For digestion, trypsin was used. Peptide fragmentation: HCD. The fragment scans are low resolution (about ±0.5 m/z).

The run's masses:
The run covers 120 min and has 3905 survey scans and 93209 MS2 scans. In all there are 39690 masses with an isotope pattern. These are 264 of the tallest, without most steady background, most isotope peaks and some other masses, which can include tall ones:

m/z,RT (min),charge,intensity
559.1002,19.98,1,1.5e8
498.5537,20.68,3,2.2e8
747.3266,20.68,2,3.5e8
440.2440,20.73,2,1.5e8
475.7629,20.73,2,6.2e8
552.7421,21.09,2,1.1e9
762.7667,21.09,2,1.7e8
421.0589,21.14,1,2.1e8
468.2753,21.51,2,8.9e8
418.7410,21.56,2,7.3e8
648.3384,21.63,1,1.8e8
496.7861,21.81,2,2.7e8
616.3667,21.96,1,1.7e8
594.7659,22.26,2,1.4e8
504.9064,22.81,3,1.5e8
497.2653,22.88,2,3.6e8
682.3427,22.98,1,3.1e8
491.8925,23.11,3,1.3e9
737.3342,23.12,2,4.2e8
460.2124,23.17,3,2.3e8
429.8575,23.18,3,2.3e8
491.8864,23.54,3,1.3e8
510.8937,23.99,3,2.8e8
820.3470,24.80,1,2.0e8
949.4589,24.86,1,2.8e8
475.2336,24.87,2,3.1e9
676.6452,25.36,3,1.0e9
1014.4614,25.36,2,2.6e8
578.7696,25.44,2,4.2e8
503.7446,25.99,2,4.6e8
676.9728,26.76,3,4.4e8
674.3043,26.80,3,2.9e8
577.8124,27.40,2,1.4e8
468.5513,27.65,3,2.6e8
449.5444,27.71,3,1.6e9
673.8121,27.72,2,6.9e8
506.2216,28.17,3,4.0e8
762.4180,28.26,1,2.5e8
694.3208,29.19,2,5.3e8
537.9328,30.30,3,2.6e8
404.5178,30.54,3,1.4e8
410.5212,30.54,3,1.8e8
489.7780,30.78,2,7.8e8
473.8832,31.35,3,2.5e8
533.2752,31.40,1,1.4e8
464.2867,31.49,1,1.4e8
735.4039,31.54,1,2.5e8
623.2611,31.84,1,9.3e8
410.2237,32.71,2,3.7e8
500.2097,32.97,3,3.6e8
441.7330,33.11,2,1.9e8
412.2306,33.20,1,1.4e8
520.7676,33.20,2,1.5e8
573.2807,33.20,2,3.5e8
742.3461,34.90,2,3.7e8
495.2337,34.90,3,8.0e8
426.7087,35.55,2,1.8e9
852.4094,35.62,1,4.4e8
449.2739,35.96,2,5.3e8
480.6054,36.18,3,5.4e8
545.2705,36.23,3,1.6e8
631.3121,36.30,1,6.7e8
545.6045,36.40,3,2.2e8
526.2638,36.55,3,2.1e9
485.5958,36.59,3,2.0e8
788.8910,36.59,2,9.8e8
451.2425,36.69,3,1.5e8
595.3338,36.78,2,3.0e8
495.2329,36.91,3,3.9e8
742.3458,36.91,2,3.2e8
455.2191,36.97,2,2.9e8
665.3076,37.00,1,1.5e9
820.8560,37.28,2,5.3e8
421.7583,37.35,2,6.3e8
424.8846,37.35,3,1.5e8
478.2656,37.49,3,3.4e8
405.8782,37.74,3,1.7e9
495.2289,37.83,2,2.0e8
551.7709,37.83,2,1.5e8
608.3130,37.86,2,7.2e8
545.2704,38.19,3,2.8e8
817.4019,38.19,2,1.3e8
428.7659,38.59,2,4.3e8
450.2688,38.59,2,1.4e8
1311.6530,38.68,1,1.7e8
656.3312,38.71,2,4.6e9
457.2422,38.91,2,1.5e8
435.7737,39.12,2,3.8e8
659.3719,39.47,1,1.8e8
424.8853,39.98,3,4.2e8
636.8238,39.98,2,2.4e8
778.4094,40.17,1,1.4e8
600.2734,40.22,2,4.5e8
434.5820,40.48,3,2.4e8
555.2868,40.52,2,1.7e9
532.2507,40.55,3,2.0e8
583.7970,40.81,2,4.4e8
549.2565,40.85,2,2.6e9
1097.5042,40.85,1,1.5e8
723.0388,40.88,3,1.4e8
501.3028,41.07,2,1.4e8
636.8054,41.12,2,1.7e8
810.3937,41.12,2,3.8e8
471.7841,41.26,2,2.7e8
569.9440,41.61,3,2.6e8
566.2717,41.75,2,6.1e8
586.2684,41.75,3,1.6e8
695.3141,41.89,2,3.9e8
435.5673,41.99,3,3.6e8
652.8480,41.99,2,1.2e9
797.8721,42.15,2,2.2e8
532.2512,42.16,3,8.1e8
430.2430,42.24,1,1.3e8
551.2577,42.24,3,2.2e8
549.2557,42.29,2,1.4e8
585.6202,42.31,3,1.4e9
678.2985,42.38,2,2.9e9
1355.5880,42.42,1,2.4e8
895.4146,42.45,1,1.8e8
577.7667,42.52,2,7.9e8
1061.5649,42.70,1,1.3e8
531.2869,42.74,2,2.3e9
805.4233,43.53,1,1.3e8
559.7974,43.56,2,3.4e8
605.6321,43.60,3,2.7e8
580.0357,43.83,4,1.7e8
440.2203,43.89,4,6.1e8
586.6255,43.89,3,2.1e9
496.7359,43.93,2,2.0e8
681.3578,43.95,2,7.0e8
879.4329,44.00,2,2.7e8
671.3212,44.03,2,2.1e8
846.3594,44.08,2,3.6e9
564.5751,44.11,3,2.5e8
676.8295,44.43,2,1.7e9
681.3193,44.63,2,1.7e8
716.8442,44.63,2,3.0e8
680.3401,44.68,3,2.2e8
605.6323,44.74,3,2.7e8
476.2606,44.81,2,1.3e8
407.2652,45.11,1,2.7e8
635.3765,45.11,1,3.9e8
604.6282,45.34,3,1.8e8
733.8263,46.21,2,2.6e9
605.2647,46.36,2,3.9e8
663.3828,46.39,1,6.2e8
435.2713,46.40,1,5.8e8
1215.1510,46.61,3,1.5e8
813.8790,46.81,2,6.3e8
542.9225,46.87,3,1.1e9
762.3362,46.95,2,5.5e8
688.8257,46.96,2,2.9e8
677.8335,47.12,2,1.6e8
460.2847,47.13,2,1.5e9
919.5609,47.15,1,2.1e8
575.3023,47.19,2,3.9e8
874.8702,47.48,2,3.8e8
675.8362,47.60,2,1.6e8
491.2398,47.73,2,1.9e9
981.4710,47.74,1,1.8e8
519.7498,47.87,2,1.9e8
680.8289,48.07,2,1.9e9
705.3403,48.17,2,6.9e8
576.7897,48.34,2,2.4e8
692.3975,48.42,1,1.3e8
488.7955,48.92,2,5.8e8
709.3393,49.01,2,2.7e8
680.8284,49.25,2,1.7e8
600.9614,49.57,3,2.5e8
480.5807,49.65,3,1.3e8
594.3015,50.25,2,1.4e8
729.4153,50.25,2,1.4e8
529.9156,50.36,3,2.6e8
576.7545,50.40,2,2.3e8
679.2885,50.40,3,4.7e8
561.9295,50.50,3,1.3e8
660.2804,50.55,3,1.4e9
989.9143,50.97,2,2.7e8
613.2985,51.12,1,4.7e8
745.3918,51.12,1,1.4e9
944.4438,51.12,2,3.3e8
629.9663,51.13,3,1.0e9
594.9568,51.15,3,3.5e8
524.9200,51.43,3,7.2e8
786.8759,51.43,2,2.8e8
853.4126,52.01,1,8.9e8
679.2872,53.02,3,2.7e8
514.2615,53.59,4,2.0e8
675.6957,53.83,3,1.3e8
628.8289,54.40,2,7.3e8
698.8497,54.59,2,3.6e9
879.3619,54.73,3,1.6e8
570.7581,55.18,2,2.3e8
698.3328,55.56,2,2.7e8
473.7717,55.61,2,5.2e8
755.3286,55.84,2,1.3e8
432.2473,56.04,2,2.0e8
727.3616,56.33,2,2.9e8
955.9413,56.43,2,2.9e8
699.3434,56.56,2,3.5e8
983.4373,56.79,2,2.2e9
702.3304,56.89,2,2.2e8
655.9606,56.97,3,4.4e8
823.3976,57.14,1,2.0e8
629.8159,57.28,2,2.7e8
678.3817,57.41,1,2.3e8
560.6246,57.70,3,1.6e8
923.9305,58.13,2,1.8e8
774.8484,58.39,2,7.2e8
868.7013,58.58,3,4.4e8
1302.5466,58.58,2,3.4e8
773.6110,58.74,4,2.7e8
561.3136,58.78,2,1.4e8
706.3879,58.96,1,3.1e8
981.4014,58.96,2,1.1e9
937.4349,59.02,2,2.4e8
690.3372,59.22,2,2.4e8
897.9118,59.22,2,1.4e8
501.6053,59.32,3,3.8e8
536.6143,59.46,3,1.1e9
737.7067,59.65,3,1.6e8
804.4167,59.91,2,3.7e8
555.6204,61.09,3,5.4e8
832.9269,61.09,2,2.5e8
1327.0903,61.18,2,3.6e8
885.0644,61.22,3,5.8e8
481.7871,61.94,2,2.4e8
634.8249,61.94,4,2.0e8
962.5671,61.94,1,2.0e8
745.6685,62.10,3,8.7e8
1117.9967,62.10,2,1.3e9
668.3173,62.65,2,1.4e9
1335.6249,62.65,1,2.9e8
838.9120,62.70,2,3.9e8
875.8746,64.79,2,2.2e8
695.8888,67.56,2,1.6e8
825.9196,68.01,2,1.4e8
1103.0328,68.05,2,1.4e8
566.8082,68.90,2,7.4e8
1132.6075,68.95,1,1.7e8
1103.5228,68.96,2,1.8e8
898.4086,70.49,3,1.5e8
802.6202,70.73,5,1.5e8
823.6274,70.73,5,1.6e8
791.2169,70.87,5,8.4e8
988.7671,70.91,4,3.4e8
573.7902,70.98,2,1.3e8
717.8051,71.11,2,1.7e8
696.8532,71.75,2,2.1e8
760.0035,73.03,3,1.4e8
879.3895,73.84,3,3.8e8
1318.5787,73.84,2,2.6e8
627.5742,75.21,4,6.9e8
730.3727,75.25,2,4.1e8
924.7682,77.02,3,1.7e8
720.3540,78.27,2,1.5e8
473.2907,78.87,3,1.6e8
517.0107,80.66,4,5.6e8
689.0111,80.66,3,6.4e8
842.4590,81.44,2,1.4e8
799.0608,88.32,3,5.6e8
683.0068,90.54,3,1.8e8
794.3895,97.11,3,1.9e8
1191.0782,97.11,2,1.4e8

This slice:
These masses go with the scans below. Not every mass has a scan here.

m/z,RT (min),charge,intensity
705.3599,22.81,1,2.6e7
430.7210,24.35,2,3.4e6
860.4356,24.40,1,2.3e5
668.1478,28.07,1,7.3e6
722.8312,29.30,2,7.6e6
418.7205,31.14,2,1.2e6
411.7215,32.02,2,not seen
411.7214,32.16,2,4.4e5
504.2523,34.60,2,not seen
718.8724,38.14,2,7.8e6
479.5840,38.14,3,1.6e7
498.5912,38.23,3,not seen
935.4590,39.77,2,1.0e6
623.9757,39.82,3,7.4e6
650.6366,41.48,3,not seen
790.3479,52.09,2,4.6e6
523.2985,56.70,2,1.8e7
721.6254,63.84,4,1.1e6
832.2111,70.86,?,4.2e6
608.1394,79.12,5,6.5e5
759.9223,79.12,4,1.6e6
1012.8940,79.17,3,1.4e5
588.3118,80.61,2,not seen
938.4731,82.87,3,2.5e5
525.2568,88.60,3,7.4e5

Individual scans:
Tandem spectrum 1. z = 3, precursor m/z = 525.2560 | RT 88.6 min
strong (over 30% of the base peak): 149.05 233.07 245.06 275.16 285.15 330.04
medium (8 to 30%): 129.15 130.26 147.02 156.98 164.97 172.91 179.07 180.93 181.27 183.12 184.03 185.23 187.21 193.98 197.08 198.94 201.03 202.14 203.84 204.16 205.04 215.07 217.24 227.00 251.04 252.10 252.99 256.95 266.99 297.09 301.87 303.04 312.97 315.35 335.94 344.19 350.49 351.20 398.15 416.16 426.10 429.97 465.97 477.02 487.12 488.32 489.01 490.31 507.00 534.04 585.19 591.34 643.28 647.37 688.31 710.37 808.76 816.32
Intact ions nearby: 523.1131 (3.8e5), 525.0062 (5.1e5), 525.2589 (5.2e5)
What each peak is: -
Match: none found

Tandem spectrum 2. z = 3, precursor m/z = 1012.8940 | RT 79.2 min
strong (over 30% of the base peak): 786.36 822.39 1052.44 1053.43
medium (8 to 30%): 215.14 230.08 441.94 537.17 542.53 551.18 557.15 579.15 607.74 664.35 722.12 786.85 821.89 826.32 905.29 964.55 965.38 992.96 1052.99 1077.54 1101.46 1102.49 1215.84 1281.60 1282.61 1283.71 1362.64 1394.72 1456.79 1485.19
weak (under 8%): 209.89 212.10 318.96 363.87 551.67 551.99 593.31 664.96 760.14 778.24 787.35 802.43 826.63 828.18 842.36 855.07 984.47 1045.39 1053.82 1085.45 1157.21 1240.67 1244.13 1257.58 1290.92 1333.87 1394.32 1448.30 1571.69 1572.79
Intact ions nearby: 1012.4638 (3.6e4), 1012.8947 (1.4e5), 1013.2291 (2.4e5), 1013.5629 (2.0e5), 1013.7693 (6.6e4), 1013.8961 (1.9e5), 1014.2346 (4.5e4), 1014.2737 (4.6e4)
What each peak is: y5 557.15, y7 826.32, y9 1052.44, y11 1281.60, y12 1394.72, y24++ 1362.64, b2 215.14, b9 964.55, b10 1101.46, b10++ 551.18, b11++ 607.74, b12++ 664.35, b13 1456.79, b14 1571.69, b14++ 786.36, b15++ 822.39, b18++ 992.96, b22++ 1240.67, b9 isotope 965.38, b14 isotope 1572.79
Match: DVVVGQRPLHLLEDAITKPELRPC(cam)PAL [very strong]

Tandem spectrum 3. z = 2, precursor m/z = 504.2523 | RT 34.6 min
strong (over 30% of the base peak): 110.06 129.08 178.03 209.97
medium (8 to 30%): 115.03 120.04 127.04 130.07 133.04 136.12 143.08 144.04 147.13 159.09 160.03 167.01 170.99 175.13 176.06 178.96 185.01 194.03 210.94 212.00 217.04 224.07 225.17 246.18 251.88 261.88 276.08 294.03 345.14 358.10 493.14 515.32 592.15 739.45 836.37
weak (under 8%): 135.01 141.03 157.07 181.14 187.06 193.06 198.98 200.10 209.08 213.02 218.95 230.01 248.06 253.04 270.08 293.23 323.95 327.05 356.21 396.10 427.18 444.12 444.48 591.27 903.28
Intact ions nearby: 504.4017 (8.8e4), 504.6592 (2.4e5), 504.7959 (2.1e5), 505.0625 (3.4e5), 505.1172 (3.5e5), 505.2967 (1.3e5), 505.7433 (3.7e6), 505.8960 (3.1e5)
What each peak is: y1 147.13, y2 246.18, y4 493.14, y5 592.15, y6 739.45, y7 836.37, b5 515.32, y1-H2O 129.08, Imm-F 120.04
Match: NGPFVSC(cam)VK [strong]

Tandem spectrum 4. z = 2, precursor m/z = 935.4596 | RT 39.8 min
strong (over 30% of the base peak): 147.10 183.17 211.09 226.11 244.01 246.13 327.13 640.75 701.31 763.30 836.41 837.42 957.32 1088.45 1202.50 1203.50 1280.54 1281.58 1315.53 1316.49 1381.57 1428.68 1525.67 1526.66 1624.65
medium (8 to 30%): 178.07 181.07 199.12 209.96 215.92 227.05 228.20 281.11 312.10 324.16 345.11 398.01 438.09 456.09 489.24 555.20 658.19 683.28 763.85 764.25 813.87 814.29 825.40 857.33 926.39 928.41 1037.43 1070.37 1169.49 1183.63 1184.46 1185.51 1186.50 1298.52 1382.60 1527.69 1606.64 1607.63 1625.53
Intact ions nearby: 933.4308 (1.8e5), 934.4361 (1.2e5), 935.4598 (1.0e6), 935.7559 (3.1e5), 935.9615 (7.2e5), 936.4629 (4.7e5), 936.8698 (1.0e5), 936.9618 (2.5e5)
What each peak is: y1 147.10, y2 246.13, y4 489.24, y6 701.31, y7 857.33, y8 928.41, y9 1088.45, y10 1202.50, y11 1315.53, y11++ 658.19, y12 1428.68, y13 1525.67, y13++ 763.30, y14++ 813.87, b2 244.01, b3 345.11, b5 555.20, b10 1169.49, b12 1381.57, b14 1624.65, y6-H2O 683.28, y9-H2O 1070.37, y10-H2O 1184.46, y10-NH3 1185.51, y11-NH3 1298.52, b2-H2O 226.11, b3-H2O 327.13, b14-H2O 1606.64, a2 215.92, precursor-H2O++ 926.39, y10-NH3 isotope 1186.50, y10 isotope 1203.50, y11 isotope 1316.49, b12 isotope 1382.60, y13 isotope 1526.66, b14 isotope 1625.53
Match: ENTPLLNC(cam)ARPDQDVK [very strong]

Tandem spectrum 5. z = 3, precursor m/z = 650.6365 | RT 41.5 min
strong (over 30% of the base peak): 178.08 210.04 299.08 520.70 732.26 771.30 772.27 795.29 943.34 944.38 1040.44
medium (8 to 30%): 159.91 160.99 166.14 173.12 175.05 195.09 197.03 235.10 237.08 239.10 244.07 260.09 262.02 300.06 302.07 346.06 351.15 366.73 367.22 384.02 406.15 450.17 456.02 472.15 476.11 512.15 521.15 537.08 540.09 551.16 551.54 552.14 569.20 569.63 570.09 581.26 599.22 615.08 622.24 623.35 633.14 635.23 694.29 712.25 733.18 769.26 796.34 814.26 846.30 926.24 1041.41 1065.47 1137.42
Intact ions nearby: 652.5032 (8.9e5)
What each peak is: y1 175.05, y3 346.06, y5 635.23, y6 732.26, y6++ 366.73, y7 846.30, y8 943.34, y8++ 472.15, y9 1040.44, y9++ 520.70, y10 1137.42, y10++ 569.20, b2 239.10, b4 512.15, b5 599.22, b6 712.25, b8++ 456.02, b5-H2O 581.26, b6-H2O 694.29, b7-H2O 795.29, y6 isotope 733.18, b7-H2O isotope 796.34, y8 isotope 944.38, y9 isotope 1041.41
Match: HTC(cam)ISITPPPNPC(cam)ENGR [very strong]

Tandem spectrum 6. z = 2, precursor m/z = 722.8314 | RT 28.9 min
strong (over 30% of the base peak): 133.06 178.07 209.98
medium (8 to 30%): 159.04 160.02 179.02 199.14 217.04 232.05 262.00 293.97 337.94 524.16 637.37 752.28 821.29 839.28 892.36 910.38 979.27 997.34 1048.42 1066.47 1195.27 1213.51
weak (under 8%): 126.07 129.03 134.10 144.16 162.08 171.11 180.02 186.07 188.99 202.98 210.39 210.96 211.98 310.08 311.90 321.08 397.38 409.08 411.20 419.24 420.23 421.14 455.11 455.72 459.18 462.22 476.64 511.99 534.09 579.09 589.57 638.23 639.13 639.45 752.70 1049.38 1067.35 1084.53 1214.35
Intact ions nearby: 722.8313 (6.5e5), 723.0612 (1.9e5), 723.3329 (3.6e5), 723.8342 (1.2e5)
What each peak is: y1 133.06, y2 232.05, b4 524.16, b5 637.37, b6 752.28, b7 839.28, b8 910.38, b9 997.34, b10 1084.53, b11 1213.51, b3-NH3 321.08, b7-H2O 821.29, b8-H2O 892.36, b10-H2O 1066.47, a3 310.08, b5 isotope 638.23, b10-H2O isotope 1067.35, b11 isotope 1214.35
Match: ISHE(cam)LDSASSEVN [weak]; ISH(cam)ELDSASSEVN [very weak]; (cam)-ISHELDSASSEVN [very weak]

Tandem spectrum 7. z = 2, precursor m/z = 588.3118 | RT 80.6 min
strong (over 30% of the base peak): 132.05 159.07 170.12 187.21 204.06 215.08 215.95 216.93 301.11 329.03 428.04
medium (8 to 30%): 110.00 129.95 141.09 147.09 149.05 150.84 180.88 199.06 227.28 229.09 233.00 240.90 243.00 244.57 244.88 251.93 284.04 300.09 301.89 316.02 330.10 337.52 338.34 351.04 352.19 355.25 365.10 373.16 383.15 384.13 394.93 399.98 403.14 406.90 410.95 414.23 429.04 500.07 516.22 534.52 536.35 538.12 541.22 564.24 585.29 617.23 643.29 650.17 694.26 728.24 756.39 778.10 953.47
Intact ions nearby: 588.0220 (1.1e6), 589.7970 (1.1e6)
What each peak is: y1 132.05, y2 233.00, b2 215.95, b3 329.03, b4 428.04, b5 541.22, y6-H2O 617.23, a3 301.11, b4 isotope 429.04
Match: (carb)-GDIVLTSVDTL [strong]

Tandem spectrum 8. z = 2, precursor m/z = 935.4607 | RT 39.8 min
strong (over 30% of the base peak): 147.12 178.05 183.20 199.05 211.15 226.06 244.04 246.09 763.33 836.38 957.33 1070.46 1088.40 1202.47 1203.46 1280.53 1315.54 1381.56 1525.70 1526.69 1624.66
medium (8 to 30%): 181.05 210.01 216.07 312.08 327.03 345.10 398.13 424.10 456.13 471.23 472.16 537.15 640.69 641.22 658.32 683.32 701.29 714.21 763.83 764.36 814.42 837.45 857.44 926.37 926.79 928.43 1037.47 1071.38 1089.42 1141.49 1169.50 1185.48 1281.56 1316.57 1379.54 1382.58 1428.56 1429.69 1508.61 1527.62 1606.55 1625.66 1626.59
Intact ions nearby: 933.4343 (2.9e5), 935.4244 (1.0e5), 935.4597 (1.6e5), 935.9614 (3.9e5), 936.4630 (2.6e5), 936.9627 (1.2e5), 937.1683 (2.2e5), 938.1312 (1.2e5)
The same precursor as scan 4 and at about the same time. Recurring here: that scan's y8, y9, y10, y11, y11++, y12, y13 and y13++.
What each peak is: y1 147.12, y2 246.09, y6 701.29, y7 857.44, y8 928.43, y9 1088.40, y10 1202.47, y11 1315.54, y11++ 658.32, y12 1428.56, y13 1525.70, y13++ 763.33, b2 244.04, b3 345.10, b10 1169.50, b12 1381.56, b14 1624.66, y4-H2O 471.23, y6-H2O 683.32, y10-NH3 1185.48, y13-NH3 1508.61, b2-H2O 226.06, b3-H2O 327.03, b4-H2O 424.10, b5-H2O 537.15, b14-H2O 1606.55, a2 216.07, a10 1141.49, precursor-H2O++ 926.37, y9 isotope 1089.42, y10 isotope 1203.46, y11 isotope 1316.57, b12 isotope 1382.58, y12 isotope 1429.69, y13 isotope 1526.69, b14 isotope 1625.66
Match: ENTPLLNC(cam)ARPDQDVK [very strong]

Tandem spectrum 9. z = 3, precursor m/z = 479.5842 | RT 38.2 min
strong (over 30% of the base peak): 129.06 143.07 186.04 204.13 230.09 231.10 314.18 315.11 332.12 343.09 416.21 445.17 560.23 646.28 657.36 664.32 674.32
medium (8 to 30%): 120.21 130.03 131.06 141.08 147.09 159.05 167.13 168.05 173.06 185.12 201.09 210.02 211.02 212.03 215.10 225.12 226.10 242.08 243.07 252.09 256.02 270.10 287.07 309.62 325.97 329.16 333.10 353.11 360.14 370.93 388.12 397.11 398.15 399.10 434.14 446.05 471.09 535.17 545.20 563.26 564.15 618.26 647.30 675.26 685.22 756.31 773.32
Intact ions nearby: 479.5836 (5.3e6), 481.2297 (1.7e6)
What each peak is: y1 147.09, y2 204.13, y3 332.12, y4 445.17, y5 560.23, y6 674.32, y7 773.32, b2 186.04, b3 287.07, b4 416.21, b5 563.26, b6 664.32, y1-H2O 129.06, y3-H2O 314.18, b3-NH3 270.10, b4-H2O 398.15, b12++ or b6-H2O 646.28, Imm-F 120.21, y4 isotope 446.05, b5 isotope 564.15, y6 isotope 675.26
Match: KGTEFTVNDLQGK [very strong]

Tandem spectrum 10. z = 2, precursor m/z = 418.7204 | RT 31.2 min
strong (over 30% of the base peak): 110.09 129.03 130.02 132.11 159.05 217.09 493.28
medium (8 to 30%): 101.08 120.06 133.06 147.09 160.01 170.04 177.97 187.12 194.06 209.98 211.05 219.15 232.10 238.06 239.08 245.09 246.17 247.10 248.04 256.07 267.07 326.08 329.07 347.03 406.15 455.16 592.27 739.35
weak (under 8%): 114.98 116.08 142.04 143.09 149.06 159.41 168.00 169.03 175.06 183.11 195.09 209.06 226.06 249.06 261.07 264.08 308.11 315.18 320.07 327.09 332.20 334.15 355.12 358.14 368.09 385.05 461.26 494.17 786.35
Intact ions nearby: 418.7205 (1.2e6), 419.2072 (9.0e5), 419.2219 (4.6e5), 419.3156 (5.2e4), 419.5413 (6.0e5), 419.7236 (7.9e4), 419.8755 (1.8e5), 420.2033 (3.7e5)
Against scan 3, the neutral mass is about 171.06 Da lighter. Recurring here: scan 3's y1, y2, y4, y5 and y6.
What each peak is: y1 147.09, y2 246.17, y3 406.15, y4 493.28, y5 592.27, y6 739.35, b2 245.09, y1-H2O 129.03, y1-NH3 130.02, b3-H2O 326.08, a2 217.09, Imm-F 120.06, y4 isotope 494.17
Match: PFVSC(cam)VK [very strong]

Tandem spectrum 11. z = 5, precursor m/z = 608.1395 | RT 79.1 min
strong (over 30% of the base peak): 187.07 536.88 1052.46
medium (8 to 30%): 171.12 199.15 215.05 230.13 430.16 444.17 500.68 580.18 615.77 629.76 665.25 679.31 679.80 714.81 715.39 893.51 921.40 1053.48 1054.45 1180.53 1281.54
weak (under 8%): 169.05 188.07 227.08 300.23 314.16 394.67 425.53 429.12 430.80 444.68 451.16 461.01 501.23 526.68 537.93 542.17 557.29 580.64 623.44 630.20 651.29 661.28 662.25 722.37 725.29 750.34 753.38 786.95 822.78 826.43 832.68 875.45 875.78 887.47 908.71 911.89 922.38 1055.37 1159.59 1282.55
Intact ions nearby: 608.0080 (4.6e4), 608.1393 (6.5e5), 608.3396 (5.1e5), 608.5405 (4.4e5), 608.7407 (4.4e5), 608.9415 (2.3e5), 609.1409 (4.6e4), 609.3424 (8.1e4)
The same neutral mass as scan 2, in a different charge state and at about the same time. The peaks in common include scan 2's b2, y5, y7, y9 and y11.
What each peak is: y3 300.23, y5 557.29, y7 826.43, y9 1052.46, y9++ 526.68, y10 1180.53, y11 1281.54, y16++ 911.89, b2 215.05, b3 314.16, a2 187.07, y9 isotope 1053.48, y11 isotope 1282.55
Match: DVVVGQRPLHLLEDAITKPELRPC(cam)PAL [strong]

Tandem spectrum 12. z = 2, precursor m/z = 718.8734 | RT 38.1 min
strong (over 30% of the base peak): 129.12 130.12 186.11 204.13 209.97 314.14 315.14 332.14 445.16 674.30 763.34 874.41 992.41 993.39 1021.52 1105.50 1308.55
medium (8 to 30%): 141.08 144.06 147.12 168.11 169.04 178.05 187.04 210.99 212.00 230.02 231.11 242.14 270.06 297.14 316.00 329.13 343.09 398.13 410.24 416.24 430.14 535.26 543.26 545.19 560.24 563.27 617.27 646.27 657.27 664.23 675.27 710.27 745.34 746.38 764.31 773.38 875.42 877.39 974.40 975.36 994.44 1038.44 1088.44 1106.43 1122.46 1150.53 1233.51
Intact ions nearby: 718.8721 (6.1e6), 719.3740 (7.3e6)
The same neutral mass as scan 9, in a different charge state and at about the same time. Shared peaks include that scan's b6, y1, y2, y3, y4, y5, y6 and y7.
What each peak is: y1 147.12, y2 204.13, y3 332.14, y4 445.16, y5 560.24, y6 674.30, y7 773.38, y8 874.41, y9 1021.52, y10 1150.53, y12 1308.55, b2 186.11, b4 416.24, b5 563.27, b6 664.23, b7 763.34, b8 877.39, b9 992.41, b10 1105.50, b11 1233.51, y1-H2O 129.12, y3-H2O 314.14, y3-NH3 315.14, y5-NH3 543.26, y6-NH3 657.27, b2-H2O 168.11, b2-NH3 169.04, b3-NH3 270.06, b4-H2O 398.13, b5-H2O 545.19, b6-H2O 646.27, b7-H2O 745.34, b9-H2O 974.40, b10-NH3 1088.44, a5 535.26, b11++ or y11-H2O++ 617.27, y6 isotope 675.27, b7 isotope 764.31, y8 isotope 875.42, b9 isotope 993.39, b10 isotope 1106.43
Match: KGTEFTVNDLQGK [very strong]

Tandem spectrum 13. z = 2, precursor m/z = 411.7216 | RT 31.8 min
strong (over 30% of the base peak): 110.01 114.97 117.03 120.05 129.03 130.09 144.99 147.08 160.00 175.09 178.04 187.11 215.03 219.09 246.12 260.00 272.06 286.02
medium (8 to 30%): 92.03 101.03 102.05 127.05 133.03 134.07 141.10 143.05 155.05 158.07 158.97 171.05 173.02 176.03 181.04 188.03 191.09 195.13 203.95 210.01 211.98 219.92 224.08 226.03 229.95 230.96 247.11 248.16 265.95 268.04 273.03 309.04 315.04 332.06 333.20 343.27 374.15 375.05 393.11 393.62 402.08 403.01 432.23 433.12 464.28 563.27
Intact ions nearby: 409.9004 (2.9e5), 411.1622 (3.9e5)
What each peak is: y1 147.08, y2 246.12, y3 393.11, y4 464.28, y5 563.27, b2 144.99, b3 260.00, y1-H2O 129.03, b2-H2O 127.05, a2 117.03, Imm-F 120.05
Match: SGDVAFVK [very strong]

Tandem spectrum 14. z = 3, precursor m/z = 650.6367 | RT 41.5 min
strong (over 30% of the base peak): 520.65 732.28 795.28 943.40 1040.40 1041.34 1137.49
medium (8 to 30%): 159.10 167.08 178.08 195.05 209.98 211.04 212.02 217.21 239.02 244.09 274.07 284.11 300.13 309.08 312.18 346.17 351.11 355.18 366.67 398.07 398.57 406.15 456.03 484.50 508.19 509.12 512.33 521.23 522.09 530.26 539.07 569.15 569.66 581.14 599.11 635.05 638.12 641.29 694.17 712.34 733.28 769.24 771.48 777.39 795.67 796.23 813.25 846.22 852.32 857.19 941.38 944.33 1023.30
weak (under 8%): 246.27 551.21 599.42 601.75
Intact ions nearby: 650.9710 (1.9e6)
Same precursor as scan 5 and at about the same time. The peaks in common include that scan's y6, y6++, y7, y8, y9, y9++, y10 and y10++.
What each peak is: y3 346.17, y6 732.28, y6++ 366.67, y7 846.22, y8 943.40, y9 1040.40, y9++ 520.65, y10 1137.49, y10++ 569.15, b2 239.02, b5 599.42, b5++ 300.13, b6 712.34, b8++ 456.03, b7-H2O 795.28, b11-NH3++ 601.75, y6 isotope 733.28, y8 isotope 944.33, y9 isotope 1041.34
Match: HTC(cam)ISITPPPNPC(cam)ENGR [very strong]

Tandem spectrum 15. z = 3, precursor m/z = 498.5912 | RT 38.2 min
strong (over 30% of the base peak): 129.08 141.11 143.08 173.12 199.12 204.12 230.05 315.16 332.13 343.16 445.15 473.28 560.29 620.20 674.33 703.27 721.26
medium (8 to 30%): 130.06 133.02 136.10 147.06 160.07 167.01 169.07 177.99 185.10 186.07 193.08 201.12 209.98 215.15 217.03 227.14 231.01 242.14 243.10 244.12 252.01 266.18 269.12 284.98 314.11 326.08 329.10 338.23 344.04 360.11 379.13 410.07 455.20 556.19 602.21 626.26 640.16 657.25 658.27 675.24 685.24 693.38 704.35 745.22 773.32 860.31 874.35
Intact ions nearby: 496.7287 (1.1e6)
Compared with scan 12, this peptide measures about 57.02 Da heavier. Recurring here: scan 12's y1, y2, y3, y4, y5, y7 and y8. Shifted by that mass: that scan's b2 to 243.10, b4 to 473.28, b5 to 620.20, b6 to 721.26.
What each peak is: y1 147.06, y2 204.12, y3 332.13, y4 445.15, y5 560.29, y7 773.32, y8 874.35, y11++ 626.26, b1 186.07, b2 243.10, b4 473.28, b5 620.20, b6 721.26, y1-H2O 129.08, y3-H2O 314.11, y3-NH3 315.16, y6-NH3 657.25, b3-H2O 326.08, b4-H2O 455.20, b5-H2O 602.21, a2 215.15, y6 or b12++ 674.33, y6-NH3 isotope 658.27
Match: (cam)-KGTEFTVNDLQGK [strong]

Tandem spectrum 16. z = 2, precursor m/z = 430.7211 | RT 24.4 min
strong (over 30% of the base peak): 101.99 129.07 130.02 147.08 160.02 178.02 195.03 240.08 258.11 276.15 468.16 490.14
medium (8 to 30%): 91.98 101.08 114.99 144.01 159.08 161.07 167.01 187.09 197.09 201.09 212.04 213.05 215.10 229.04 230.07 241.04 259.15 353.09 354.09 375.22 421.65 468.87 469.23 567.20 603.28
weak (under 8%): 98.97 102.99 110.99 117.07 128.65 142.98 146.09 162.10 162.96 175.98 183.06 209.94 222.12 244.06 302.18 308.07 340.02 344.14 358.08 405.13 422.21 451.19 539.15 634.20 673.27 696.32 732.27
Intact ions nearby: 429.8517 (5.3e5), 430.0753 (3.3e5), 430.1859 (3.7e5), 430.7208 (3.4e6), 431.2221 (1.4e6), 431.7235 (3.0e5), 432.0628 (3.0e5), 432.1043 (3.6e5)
What each peak is: y1 147.08, y2 276.15, y3 375.22, y4 490.14, y5 603.28, y5++ 302.18, y6 732.27, b2 258.11, y1-H2O 129.07, b2-H2O 240.08, b3-H2O 353.09, b4-H2O 468.16, b5-H2O 567.20, b6-H2O 696.32, a1 101.08, precursor-H2O++ 421.65
Match: QELDVEK [very strong]

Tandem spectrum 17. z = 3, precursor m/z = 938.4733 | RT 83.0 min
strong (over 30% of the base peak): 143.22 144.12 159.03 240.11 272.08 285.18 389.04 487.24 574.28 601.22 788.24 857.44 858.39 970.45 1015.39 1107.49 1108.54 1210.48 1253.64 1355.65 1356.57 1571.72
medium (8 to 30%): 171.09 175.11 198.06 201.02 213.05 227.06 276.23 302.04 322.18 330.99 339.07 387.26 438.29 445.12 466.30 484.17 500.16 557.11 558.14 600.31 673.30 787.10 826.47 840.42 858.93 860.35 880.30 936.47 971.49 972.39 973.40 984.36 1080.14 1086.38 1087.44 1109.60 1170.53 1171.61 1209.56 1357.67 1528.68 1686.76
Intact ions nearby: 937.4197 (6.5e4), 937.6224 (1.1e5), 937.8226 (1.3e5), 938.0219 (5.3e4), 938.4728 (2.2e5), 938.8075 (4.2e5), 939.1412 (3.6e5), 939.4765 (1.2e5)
What each peak is: y1 175.11, y2 272.08, y4 487.24, y5 600.31, y7 857.44, y8 970.45, y11 1355.65, y16++ 936.47, b1 171.09, b2 285.18, b3 445.12, b4 574.28, b5 673.30, y7-NH3 840.42, a1 or b2++ 143.22, y9 or b19++ 1107.49, Imm-W 159.03, y8 isotope 971.49, y11 isotope 1356.57
Match: (cam)-LNC(cam)EVLGVSVDSQFTHLAWINTPR [strong]

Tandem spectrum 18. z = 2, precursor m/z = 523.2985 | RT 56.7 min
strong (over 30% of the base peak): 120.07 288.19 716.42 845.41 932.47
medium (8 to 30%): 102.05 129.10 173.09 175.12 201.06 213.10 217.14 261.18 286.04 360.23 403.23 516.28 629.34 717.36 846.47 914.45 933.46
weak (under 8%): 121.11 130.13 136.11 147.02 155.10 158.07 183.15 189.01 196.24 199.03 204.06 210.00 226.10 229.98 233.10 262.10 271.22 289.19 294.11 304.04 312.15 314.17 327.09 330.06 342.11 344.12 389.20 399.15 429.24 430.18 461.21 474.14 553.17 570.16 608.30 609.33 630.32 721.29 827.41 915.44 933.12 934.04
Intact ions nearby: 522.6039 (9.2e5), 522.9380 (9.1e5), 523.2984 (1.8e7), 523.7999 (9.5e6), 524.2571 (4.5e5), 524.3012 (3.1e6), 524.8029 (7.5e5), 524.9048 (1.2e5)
What each peak is: y1 175.12, y2 288.19, y3 403.23, y4 516.28, y5 629.34, y6 716.42, y7 845.41, y8 932.47, b2 201.06, b3 330.06, y1-NH3 158.07, y2-NH3 271.22, y7-H2O 827.41, y8-H2O 914.45, b2-H2O 183.15, b3-H2O 312.15, b4-H2O 399.15, a2 173.09, a4 389.20, y5 isotope 630.32, y6 isotope 717.36, y7 isotope 846.47
Match: ISESILDLR [very strong]

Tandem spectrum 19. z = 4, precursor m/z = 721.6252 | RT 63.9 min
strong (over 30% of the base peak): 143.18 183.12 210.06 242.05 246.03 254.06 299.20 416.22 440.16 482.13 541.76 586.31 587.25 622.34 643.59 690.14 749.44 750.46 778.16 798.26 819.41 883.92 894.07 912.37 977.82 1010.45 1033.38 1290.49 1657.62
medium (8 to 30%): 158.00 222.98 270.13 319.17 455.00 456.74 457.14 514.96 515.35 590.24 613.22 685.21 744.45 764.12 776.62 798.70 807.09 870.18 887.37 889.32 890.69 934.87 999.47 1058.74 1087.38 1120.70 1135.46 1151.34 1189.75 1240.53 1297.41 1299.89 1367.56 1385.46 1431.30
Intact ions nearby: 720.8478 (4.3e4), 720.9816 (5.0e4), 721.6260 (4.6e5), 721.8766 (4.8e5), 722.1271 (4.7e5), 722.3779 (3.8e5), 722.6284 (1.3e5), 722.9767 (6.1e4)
What each peak is: y2 246.03, y4 416.22, y5 515.35, y6 586.31, y7 749.44, y8 912.37, y8++ 456.74, y9 999.47, b2 299.20, b8++ 440.16, b14++ 798.26, a1 143.18, y6 isotope 587.25
Match: (cam)-LKPIAAEVYEHTEGSTTSYYAVAVVK [very weak]; LK(cam)PIAAEVYEHTEGSTTSYYAVAVVK [very weak]

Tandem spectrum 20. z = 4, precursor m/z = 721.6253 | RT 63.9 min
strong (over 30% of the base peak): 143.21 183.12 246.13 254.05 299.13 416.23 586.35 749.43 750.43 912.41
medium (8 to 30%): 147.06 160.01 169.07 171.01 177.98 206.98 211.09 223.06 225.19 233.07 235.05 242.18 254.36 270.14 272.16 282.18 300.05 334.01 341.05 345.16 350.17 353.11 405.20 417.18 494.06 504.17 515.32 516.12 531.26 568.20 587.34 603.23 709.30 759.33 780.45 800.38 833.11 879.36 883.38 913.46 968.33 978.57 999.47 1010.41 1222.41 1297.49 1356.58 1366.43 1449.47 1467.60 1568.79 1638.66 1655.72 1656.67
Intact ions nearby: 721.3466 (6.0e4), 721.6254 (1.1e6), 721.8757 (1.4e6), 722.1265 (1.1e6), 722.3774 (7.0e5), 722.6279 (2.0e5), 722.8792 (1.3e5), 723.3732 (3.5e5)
What each peak is: y1 147.06, y2 246.13, y3 345.16, y4 416.23, y5 515.32, y6 586.35, y7 749.43, y8 912.41, y9 999.47, b1 171.01, b2 299.13, b7 780.45, b2-NH3 282.18, b15-H2O++ 833.11, b16-H2O++ 883.38, a1 143.21, y4 isotope 417.18, y5 isotope 516.12, y6 isotope 587.34, y7 isotope 750.43, y8 isotope 913.46
Match: (cam)-LKPIAAEVYEHTEGSTTSYYAVAVVK [very weak]; LK(cam)PIAAEVYEHTEGSTTSYYAVAVVK [very weak]

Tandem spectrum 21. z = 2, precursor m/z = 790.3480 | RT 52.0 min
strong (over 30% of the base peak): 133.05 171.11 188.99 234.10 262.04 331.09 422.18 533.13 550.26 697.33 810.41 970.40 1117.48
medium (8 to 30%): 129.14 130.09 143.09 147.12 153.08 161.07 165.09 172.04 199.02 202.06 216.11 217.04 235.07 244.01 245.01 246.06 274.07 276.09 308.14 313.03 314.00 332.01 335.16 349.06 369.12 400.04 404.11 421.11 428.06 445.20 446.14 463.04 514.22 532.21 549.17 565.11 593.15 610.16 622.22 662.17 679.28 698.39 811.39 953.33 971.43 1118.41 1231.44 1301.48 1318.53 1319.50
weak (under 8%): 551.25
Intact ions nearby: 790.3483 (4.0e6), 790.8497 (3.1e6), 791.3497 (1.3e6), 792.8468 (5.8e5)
What each peak is: y1 147.12, y3 335.16, y4 422.18, y5 550.26, y6 697.33, y7 810.41, y8 970.40, y9 1117.48, y10 1231.44, y11 1318.53, b2 262.04, b3 349.06, b4 463.04, b5 610.16, y1-H2O 129.14, y2-H2O 216.11, y5-H2O 532.21, y6-H2O 679.28, b2-H2O 244.01, b3-H2O 331.09, b4-H2O 445.20, b4-NH3 446.14, b5-NH3 593.15, a1 133.05, y2 or a2 234.10, y5 isotope 551.25, y6 isotope 698.39, y7 isotope 811.39, y8 isotope 971.43, y9 isotope 1118.41, y11 isotope 1319.50
Match: C(cam)TSNFC(cam)LFQSTSK [very strong]

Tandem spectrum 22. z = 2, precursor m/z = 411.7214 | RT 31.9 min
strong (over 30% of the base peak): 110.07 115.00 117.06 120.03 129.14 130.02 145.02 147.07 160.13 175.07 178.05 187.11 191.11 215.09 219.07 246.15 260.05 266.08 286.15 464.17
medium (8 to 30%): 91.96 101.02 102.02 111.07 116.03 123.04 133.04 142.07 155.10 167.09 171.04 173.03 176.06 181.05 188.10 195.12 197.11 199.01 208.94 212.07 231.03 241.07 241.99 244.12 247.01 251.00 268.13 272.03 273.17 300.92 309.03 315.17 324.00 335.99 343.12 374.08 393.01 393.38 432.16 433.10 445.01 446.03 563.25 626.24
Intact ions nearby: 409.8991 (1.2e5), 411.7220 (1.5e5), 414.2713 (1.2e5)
Same precursor as scan 13 and at about the same time. The peaks in common include that scan's b2, b3, y1, y2, y4 and y5.
What each peak is: y1 147.07, y2 246.15, y4 464.17, y5 563.25, b2 145.02, b3 260.05, y1-H2O 129.14, b3-H2O 241.99, a2 117.06, Imm-F 120.03
Match: SGDVAFVK [very strong]

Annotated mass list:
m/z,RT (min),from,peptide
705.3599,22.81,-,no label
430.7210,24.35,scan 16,QELDVEK
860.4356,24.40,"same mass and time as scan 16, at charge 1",QELDVEK
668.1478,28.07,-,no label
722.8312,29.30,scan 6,ISHE(cam)LDSASSEVN (only a guess)
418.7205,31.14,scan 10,PFVSC(cam)VK
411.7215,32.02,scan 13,SGDVAFVK
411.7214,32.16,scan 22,SGDVAFVK
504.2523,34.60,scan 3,NGPFVSC(cam)VK
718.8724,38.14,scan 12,KGTEFTVNDLQGK
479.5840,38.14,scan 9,KGTEFTVNDLQGK
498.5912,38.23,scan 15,(cam)-KGTEFTVNDLQGK
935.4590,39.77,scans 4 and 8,ENTPLLNC(cam)ARPDQDVK
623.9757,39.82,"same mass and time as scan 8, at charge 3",ENTPLLNC(cam)ARPDQDVK
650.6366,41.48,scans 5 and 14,HTC(cam)ISITPPPNPC(cam)ENGR
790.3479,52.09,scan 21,C(cam)TSNFC(cam)LFQSTSK
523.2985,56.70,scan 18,ISESILDLR
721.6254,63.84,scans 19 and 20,(cam)-LKPIAAEVYEHTEGSTTSYYAVAVVK (only a guess)
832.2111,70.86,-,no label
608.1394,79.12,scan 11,DVVVGQRPLHLLEDAITKPELRPC(cam)PAL
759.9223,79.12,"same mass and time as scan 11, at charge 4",DVVVGQRPLHLLEDAITKPELRPC(cam)PAL
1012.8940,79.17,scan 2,DVVVGQRPLHLLEDAITKPELRPC(cam)PAL
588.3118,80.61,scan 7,(carb)-GDIVLTSVDTL
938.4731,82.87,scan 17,(cam)-LNC(cam)EVLGVSVDSQFTHLAWINTPR
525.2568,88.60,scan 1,no label